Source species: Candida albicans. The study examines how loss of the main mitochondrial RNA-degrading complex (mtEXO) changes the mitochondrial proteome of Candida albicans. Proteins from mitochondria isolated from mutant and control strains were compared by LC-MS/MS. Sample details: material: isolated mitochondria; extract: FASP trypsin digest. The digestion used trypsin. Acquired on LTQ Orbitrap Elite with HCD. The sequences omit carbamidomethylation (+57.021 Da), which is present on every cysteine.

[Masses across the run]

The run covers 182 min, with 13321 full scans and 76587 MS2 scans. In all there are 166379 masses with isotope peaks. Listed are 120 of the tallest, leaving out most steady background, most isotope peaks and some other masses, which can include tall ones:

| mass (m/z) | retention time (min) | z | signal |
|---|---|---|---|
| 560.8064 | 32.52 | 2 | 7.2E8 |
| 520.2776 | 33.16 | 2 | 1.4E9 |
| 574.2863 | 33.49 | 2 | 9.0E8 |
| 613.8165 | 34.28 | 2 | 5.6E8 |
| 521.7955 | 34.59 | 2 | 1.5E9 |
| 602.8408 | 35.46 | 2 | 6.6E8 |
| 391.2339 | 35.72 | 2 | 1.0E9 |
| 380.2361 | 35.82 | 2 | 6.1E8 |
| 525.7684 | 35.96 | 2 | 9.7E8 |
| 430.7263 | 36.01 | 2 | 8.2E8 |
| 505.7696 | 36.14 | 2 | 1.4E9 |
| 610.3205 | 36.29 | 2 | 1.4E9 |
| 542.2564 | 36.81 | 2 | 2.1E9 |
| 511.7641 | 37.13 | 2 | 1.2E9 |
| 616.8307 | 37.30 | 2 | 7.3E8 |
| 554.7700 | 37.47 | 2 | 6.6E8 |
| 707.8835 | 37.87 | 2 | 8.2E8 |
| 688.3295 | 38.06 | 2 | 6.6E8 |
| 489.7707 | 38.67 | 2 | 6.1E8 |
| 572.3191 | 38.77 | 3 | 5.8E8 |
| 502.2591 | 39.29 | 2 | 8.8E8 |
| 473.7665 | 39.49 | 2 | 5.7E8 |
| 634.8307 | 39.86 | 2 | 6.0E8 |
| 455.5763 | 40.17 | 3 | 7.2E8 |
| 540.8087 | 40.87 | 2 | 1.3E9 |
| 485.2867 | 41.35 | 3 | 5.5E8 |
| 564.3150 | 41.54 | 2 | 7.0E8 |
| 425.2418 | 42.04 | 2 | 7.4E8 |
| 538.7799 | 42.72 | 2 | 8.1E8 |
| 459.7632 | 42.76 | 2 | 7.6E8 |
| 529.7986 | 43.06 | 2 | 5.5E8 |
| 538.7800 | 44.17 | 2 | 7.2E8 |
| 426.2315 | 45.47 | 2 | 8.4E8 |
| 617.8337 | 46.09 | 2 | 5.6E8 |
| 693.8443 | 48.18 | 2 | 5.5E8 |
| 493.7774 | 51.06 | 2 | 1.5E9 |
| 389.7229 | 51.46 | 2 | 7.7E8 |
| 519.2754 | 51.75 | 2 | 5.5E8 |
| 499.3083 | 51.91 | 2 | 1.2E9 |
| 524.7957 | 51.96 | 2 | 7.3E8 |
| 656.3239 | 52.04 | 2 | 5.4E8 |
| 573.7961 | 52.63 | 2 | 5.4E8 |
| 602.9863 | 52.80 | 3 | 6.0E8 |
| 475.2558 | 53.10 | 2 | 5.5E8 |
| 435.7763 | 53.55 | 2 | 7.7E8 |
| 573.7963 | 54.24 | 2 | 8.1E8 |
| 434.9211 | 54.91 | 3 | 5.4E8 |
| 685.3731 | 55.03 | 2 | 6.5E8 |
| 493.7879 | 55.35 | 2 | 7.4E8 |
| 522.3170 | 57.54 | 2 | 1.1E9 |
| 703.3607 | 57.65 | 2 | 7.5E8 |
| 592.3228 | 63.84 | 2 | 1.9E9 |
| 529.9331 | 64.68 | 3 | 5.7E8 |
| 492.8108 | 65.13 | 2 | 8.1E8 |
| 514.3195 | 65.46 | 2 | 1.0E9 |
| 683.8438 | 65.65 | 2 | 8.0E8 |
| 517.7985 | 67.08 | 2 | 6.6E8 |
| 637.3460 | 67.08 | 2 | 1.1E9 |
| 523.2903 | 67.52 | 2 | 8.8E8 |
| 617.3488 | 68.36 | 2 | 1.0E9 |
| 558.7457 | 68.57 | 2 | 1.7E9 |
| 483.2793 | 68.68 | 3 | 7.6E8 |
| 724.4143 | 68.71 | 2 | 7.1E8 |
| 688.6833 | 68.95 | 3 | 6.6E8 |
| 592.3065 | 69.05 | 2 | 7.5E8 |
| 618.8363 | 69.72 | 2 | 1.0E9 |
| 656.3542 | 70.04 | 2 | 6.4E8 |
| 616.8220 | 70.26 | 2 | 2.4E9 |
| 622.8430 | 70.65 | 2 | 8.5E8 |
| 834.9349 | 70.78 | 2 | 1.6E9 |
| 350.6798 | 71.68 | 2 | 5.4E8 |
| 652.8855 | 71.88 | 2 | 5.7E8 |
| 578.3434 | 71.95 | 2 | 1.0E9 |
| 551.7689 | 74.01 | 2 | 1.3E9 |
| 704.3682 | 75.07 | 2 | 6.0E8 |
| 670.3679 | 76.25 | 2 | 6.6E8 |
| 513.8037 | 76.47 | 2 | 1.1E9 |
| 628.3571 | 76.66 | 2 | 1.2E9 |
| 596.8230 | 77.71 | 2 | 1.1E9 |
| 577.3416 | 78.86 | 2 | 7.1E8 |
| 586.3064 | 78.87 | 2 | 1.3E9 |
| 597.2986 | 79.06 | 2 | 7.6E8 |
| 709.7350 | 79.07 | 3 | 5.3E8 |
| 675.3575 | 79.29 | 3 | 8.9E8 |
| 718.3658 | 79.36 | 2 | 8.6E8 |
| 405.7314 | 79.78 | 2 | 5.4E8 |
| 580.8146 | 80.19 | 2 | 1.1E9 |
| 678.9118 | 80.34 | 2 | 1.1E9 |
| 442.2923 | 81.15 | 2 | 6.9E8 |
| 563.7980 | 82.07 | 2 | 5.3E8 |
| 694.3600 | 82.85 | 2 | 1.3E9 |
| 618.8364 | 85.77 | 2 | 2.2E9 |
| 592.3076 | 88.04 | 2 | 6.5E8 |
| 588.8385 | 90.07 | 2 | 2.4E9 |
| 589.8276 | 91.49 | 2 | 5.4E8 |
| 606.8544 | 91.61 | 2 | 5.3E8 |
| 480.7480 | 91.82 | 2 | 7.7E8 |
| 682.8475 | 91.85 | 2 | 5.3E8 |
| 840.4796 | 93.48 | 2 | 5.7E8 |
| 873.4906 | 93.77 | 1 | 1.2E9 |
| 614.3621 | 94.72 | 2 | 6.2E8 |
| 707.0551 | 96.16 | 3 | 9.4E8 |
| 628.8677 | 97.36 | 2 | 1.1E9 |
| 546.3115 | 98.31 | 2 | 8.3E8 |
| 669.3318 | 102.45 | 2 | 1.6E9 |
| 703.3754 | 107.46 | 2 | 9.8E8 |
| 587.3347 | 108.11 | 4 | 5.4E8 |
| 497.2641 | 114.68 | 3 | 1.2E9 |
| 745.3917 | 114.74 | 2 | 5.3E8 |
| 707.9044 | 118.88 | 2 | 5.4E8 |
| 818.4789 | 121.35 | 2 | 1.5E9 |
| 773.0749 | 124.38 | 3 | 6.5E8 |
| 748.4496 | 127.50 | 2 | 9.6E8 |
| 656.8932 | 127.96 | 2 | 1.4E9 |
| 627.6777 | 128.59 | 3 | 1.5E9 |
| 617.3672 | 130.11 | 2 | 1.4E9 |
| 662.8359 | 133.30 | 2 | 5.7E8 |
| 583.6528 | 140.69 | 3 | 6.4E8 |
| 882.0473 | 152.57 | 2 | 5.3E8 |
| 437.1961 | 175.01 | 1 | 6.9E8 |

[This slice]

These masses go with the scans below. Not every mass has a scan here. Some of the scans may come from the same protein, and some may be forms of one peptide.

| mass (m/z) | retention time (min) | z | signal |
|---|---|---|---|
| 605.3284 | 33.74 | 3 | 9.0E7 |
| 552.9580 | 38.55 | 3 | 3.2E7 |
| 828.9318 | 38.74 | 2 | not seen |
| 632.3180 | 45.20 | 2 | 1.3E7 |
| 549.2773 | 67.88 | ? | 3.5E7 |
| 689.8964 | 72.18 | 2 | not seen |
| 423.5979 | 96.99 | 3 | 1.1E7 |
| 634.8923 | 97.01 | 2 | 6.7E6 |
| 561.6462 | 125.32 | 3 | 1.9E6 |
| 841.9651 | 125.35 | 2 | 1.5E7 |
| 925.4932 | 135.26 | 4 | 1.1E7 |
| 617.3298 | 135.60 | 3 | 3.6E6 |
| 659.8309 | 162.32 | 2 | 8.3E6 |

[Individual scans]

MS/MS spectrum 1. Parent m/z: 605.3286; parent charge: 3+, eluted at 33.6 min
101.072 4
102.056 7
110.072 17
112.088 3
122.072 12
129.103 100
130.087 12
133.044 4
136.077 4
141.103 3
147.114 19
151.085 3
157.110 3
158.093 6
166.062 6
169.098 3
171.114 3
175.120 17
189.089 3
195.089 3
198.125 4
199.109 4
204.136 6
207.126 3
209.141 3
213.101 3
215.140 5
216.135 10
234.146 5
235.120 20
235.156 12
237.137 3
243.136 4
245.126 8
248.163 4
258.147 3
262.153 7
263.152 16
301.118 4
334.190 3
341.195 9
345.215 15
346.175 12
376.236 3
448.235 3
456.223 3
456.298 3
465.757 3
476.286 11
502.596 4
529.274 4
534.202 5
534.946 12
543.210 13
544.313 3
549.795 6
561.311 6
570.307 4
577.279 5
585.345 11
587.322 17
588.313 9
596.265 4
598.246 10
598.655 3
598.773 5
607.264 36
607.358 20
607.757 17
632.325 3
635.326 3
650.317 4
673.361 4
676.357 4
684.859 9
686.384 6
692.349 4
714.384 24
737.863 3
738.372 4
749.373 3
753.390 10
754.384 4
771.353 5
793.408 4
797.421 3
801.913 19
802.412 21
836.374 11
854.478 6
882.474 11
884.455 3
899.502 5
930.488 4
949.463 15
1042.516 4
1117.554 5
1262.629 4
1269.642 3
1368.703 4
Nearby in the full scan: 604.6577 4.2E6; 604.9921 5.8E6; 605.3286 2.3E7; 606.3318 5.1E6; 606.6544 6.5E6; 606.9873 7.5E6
ID: RISVEEPAKEEGAAPTK selected as M+2 [high]
Protein: rRNA 2'-O-methyltransferase fibrillarin (NOP1, Q5A0V9)
Ions assigned:
mz,ion
129.103,y1-H2O
714.384,b6
802.412,y8
147.114,y1
345.215,y3
130.087,y1-NH3
585.345,b5
882.474,b8
102.056,immonium E
854.478,a8
549.795,y11++
561.311,b10-H2O++
686.384,a6
248.163,y2
673.361,y7
570.307,b10++
930.488,y9
598.655,parent-H2O+++
544.313,y6
456.298,b4
112.088,immonium R-NH3
465.757,y9++

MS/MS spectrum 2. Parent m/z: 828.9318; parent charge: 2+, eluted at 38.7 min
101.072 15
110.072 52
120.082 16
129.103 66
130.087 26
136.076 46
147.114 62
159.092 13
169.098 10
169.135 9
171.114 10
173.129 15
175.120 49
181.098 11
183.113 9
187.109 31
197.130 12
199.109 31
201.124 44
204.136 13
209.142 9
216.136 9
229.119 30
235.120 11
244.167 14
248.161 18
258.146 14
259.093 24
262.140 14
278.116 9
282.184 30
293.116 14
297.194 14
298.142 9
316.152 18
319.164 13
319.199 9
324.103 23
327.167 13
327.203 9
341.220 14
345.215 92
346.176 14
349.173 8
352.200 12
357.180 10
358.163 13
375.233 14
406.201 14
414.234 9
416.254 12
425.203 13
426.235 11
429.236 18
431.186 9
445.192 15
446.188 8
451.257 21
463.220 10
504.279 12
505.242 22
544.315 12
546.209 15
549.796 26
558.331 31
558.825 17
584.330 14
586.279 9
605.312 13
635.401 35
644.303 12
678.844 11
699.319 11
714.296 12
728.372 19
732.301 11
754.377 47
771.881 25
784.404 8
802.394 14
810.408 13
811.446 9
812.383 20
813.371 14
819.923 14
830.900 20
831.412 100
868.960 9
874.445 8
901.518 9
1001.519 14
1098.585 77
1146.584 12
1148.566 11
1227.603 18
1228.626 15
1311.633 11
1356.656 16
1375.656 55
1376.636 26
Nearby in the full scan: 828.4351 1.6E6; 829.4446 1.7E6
ID: ISVEEPAKEEGAAPTK selected as M+1 [high]
Protein: rRNA 2'-O-methyltransferase fibrillarin (NOP1, Q5A0V9)
Ions assigned:
mz,ion
345.215,y3
1098.585,y11
129.103,y1-H2O
147.114,y1
201.124,b2
282.184,b3-H2O
130.087,y1-NH3
549.796,y11++
771.881,y15++
728.372,y14++
248.161,y2
316.152,SVE internal
1227.603,y12
429.236,b4
1356.656,y13
173.129,a2
445.192,SVEE internal
819.923,parent-NH3++
297.194,PAK internal
1001.519,y10
802.394,y8
358.163,VEE internal
605.312,y12-H2O++
544.315,y6
416.254,y4
678.844,y13++
426.235,EPAK internal
1311.633,b13
298.142,EPA internal
183.113,b2-H2O
327.203,y3-H2O

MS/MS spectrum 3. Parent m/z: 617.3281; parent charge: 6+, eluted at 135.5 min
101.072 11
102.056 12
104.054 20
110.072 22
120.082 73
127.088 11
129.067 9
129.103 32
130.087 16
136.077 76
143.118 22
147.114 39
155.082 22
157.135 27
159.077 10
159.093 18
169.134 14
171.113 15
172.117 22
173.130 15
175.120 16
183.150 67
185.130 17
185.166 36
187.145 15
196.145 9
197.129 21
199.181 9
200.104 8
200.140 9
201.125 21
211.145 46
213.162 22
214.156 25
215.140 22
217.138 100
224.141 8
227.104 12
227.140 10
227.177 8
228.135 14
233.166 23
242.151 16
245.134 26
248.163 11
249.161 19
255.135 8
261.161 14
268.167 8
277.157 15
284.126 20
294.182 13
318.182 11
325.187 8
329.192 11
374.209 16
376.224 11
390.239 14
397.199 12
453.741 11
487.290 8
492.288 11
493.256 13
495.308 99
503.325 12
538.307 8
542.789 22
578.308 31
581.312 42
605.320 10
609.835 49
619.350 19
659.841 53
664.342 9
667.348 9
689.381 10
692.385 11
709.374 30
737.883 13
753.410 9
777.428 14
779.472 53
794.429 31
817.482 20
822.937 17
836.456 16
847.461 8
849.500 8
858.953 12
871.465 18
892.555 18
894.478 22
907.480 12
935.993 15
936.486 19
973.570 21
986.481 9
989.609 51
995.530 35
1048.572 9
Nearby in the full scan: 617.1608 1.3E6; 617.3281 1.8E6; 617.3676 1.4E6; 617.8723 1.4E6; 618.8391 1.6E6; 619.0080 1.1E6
ID: VLYLGAASGTSVSHVADVVGPEGLVYAVEFSHRPGR selected as M+2 [fairly high]
Protein: rRNA 2'-O-methyltransferase fibrillarin (NOP1, Q5A0V9)
Ions assigned:
mz,ion
136.077,immonium Y
120.082,immonium F
659.841,y11++
185.166,a2
794.429,y14++
578.308,y10++
709.374,y12++
213.162,b2
110.072,immonium H
542.789,y9++
284.126,GPE internal
936.486,y17++ isotope
175.120,y1
242.151,LGA internal
935.993,y17++
390.239,LYL internal
493.256,y8++
907.480,y16++
102.056,immonium E
858.953,y15++
376.224,b3
329.192,y3
605.320,y16+++
200.104,GAA internal

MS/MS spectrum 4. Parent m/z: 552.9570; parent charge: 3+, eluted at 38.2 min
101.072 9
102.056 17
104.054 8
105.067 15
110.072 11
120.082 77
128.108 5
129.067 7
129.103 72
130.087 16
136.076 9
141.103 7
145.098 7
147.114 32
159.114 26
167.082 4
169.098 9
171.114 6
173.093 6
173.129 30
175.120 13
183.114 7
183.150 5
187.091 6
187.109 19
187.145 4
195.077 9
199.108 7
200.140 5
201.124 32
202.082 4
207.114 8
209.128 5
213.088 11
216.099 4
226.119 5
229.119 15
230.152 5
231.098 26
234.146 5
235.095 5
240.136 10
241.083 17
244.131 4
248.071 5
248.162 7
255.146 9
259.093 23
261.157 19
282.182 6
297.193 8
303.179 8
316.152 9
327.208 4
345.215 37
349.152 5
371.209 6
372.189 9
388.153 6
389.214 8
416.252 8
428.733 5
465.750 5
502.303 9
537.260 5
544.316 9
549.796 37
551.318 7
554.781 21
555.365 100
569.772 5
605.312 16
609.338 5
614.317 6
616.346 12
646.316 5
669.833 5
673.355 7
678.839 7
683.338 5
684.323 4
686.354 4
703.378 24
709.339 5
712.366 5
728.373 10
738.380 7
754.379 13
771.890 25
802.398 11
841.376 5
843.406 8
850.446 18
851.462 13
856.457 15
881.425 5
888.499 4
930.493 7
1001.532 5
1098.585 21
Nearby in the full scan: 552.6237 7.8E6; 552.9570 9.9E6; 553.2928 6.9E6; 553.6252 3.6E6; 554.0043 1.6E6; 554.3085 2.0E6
ID: ISVEEPAKEEGAAPTK selected as M+1 [high]
Protein: rRNA 2'-O-methyltransferase fibrillarin (NOP1, Q5A0V9)
Ions assigned:
mz,ion
129.103,y1-H2O
345.215,y3
549.796,y11++
201.124,b2
147.114,y1
173.129,a2
771.890,y15++
1098.585,y11
102.056,immonium E
605.312,y12-H2O++
130.087,y1-NH3
802.398,y8
728.373,y14++
240.136,AAP internal
316.152,SVE internal
544.316,y6
297.193,PAK internal
416.252,y4
248.162,y2
678.839,y13++
930.493,y9
183.114,b2-H2O
673.355,y7
282.182,b3-H2O
614.317,y12++
669.833,y13-H2O++
1001.532,y10
230.152,y2-H2O
465.750,y9++
327.208,y3-H2O

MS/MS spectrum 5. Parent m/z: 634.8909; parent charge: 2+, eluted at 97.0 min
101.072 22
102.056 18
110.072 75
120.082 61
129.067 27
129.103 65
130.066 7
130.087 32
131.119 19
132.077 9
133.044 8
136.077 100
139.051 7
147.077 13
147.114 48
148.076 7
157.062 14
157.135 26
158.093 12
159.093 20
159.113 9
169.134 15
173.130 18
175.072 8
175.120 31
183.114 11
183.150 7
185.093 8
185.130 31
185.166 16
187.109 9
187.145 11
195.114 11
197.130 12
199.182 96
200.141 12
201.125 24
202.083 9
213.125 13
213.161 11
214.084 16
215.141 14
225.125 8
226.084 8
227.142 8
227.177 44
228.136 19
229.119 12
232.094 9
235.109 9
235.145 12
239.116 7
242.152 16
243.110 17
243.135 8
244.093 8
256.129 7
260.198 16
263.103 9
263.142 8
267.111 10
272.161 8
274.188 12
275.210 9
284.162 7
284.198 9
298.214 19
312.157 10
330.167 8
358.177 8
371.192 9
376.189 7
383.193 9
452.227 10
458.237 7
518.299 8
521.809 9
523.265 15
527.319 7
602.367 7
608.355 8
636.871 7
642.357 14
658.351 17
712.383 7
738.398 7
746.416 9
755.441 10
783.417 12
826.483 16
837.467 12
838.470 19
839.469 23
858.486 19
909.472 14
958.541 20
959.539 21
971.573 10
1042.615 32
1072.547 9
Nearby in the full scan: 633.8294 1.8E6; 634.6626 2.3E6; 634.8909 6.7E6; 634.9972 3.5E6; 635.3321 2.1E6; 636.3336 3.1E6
ID: IIALNSHLFLK [high]
Protein: rRNA 2'-O-methyltransferase fibrillarin (NOP1, Q5A0V9)
Ions assigned:
mz,ion
199.182,a2
110.072,immonium H
129.103,y1-H2O
120.082,immonium F
147.114,y1
227.177,b2
1042.615,y9
130.087,y1-NH3
298.214,b3
858.486,y7
260.198,y2
971.573,y8
452.227,LNSH internal
521.809,y9++

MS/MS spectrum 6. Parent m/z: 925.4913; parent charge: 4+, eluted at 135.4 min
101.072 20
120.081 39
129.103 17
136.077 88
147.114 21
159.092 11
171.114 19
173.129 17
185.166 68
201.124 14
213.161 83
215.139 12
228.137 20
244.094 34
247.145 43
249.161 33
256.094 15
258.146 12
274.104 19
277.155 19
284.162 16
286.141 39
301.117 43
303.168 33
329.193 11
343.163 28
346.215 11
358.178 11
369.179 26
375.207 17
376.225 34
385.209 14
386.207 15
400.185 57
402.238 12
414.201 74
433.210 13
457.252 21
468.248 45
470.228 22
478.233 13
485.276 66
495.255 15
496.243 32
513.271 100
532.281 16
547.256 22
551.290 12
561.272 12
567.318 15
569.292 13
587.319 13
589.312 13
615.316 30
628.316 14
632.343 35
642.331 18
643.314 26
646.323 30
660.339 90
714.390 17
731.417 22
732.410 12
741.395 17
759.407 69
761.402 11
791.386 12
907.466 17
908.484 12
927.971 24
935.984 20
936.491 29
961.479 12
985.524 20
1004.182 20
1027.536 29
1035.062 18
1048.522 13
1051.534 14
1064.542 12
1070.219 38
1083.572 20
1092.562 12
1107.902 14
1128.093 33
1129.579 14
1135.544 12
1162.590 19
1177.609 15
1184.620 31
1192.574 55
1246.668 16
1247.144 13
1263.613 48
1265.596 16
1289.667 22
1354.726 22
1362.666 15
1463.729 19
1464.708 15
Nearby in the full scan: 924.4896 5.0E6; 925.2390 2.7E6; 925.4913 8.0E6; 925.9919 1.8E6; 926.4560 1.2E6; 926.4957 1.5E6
ID: VLYLGAASGTSVSHVADVVGPEGLVYAVEFSHRPGR selected as M+2 [fairly high]
Protein: rRNA 2'-O-methyltransferase fibrillarin (NOP1, Q5A0V9)
Ions assigned:
mz,ion
136.077,immonium Y
213.161,b2
185.166,a2
286.141,VAD internal
120.081,immonium F
1070.219,y32+++
376.225,b3
1128.093,y21++
303.168,y5-NH3++
1027.536,y30+++
936.491,y17++ isotope
1289.667,y24++
935.984,y17++
1083.572,y20-H2O++
985.524,y18++
1035.062,y19++
907.466,y16++
1177.609,y22++
1107.902,y33+++
385.209,VADV internal
569.292,y10-H2O++
1092.562,y20++
329.193,y3

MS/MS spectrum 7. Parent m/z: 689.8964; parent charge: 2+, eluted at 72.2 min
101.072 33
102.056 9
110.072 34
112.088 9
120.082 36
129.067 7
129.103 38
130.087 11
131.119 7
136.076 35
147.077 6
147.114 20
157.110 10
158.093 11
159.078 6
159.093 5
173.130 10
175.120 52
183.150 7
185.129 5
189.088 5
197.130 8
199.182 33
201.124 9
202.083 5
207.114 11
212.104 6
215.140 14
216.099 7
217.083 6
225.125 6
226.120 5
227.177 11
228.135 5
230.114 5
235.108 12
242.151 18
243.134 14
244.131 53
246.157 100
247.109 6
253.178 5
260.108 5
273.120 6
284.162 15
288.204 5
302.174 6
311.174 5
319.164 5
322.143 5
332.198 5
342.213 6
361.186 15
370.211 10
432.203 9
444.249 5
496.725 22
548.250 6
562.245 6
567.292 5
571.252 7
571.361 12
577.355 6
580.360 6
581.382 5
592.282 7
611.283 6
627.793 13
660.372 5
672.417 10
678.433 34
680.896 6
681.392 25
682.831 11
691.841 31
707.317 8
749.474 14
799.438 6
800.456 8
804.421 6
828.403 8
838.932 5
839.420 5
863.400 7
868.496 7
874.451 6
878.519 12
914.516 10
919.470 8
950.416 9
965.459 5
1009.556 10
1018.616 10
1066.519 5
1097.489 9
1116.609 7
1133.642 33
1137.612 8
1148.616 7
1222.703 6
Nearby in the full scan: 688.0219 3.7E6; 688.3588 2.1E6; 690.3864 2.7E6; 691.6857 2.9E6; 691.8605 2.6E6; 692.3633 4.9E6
ID: RPNVIPIIDDAR [fairly high]
Protein: rRNA 2'-O-methyltransferase fibrillarin (NOP1, Q5A0V9)
Ions assigned:
mz,ion
246.157,y2
175.120,y1
1133.642,b10
681.392,parent-NH3++
361.186,y3
158.093,y1-NH3
157.110,y1-H2O
1018.616,b9
112.088,immonium R-NH3
1116.609,b10-NH3
799.438,y7
680.896,parent-H2O++
580.360,b5
1222.703,y11
311.174,PNV internal

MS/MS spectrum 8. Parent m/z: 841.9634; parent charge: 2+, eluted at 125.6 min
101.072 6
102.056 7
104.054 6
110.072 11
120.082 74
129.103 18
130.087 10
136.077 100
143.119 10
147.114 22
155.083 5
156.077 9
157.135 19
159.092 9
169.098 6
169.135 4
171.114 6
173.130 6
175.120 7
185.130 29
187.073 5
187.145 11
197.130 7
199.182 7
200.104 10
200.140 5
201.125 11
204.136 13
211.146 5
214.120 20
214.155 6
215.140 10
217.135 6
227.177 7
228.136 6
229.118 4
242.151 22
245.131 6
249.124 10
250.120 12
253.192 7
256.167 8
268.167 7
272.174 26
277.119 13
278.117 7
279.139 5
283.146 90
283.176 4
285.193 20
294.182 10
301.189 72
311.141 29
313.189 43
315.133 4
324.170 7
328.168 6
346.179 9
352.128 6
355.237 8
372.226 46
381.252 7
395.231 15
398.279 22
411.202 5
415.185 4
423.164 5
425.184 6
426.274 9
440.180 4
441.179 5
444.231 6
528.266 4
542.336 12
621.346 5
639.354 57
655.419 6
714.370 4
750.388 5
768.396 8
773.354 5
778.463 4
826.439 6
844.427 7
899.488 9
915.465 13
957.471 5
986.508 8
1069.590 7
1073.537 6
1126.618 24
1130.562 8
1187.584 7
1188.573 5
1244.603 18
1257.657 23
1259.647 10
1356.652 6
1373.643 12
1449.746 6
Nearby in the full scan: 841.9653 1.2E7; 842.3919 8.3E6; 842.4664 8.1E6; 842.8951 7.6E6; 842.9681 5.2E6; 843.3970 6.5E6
ID: LAAGIMGGIDELGIAPGK [high]
Protein: rRNA 2'-O-methyltransferase fibrillarin (NOP1, Q5A0V9)
Ions assigned:
mz,ion
301.189,y3
372.226,y4
313.189,b4
185.130,b2
1126.618,y12
1257.657,y13
147.114,y1
398.279,a5
242.151,AGI internal
285.193,a4
157.135,a2
129.103,y1-H2O
204.136,y2
542.336,y6
200.104,AAG internal
130.087,y1-NH3
899.488,y9
426.274,b5
256.167,b3
355.237,LGIA internal
1069.590,y11
102.056,immonium E
104.054,immonium M
228.136,GGI internal
655.419,y7
283.176,y3-H2O
415.185,GIDE internal
Apparently also in the isolation window: YFEGGGSAFEPFTFK, charge 2, m/z 842.39; its peaks: y2 294.182, b2 311.141, y3 395.231, y5 639.354, y6 768.396, y7 915.465, y8 986.508, y9 1073.537, y10 1130.562, y11 1187.584, y12 1244.603, y13 1373.643

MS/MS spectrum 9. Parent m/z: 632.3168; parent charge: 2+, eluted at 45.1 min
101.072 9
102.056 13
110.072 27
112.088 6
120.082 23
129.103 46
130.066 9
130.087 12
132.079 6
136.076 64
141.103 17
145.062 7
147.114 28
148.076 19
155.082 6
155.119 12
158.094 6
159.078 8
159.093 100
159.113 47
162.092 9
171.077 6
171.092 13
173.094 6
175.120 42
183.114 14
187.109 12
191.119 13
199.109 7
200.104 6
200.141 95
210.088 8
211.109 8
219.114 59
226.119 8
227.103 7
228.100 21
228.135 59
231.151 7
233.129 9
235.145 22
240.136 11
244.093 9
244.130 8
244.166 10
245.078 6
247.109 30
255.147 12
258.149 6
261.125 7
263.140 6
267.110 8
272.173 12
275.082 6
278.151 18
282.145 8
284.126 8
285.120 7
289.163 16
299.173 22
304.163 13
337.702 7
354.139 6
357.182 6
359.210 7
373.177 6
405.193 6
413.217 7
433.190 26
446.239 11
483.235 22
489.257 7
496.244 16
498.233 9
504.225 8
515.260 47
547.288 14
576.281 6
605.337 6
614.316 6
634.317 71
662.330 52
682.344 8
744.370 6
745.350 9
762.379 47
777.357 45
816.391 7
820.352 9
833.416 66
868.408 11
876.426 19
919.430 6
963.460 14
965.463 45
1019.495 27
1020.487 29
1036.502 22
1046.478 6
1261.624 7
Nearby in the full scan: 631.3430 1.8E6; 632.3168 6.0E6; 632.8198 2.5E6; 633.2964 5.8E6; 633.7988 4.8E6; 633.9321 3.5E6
ID: NIAPGESVYGEK [high]
Protein: rRNA 2'-O-methyltransferase fibrillarin (NOP1, Q5A0V9)
Ions assigned:
mz,ion
200.141,a2
136.076,immonium Y
228.135,b2
129.103,y1-H2O
965.463,y9
147.114,y1
1036.502,y10
483.235,y9++
299.173,b3
496.244,y4
102.056,immonium E
130.087,y1-NH3
868.408,y8
226.119,APG internal
284.126,PGE internal
211.109,b2-NH3
682.344,y6
282.145,b3-NH3
258.149,y2-H2O

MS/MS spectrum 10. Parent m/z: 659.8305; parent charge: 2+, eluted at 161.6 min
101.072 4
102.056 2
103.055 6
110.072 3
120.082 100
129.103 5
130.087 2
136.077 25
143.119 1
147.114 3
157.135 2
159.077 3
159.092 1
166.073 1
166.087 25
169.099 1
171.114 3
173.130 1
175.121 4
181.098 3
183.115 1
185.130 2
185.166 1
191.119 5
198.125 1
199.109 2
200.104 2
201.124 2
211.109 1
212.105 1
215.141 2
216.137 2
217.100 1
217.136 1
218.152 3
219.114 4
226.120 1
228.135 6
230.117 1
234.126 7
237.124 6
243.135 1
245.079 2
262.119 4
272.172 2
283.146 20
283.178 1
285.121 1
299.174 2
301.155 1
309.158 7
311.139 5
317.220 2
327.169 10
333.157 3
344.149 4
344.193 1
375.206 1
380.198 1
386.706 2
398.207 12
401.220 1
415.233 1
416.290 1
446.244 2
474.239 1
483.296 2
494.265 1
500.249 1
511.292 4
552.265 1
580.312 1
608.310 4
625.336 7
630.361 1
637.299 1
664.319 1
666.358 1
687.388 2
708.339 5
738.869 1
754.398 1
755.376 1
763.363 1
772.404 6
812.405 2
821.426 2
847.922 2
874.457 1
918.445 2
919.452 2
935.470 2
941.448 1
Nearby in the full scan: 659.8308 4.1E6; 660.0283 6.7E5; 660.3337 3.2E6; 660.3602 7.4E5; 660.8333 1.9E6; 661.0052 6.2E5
ID: unidentified

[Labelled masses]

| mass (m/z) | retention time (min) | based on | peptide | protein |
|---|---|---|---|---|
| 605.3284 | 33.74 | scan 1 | RISVEEPAKEEGAAPTK selected as M+2 | NOP1 |
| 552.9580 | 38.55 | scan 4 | ISVEEPAKEEGAAPTK selected as M+1 | NOP1 |
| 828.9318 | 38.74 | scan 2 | ISVEEPAKEEGAAPTK selected as M+1 | NOP1 |
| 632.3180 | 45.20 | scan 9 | NIAPGESVYGEK | NOP1 |
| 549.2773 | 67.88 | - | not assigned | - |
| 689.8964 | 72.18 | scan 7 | RPNVIPIIDDAR | NOP1 |
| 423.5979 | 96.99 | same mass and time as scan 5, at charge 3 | IIALNSHLFLK | NOP1 |
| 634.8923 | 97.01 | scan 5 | IIALNSHLFLK | NOP1 |
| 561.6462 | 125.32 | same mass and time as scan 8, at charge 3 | LAAGIMGGIDELGIAPGK | NOP1 |
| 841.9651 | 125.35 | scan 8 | LAAGIMGGIDELGIAPGK | NOP1 |
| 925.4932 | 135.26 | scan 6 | VLYLGAASGTSVSHVADVVGPEGLVYAVEFSHRPGR selected as M+2 | NOP1 |
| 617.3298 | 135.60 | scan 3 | VLYLGAASGTSVSHVADVVGPEGLVYAVEFSHRPGR selected as M+2 | NOP1 |
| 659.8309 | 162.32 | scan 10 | not assigned | - |

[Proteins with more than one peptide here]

- Scans 1, 2, 3, 4, 5, 6, 7, 8 and 9: 7 peptides of rRNA 2'-O-methyltransferase fibrillarin (NOP1, Q5A0V9). These scans cover residues 99-127, 140-157, 159-194, 203-214 and 241-251 of its 316 residues.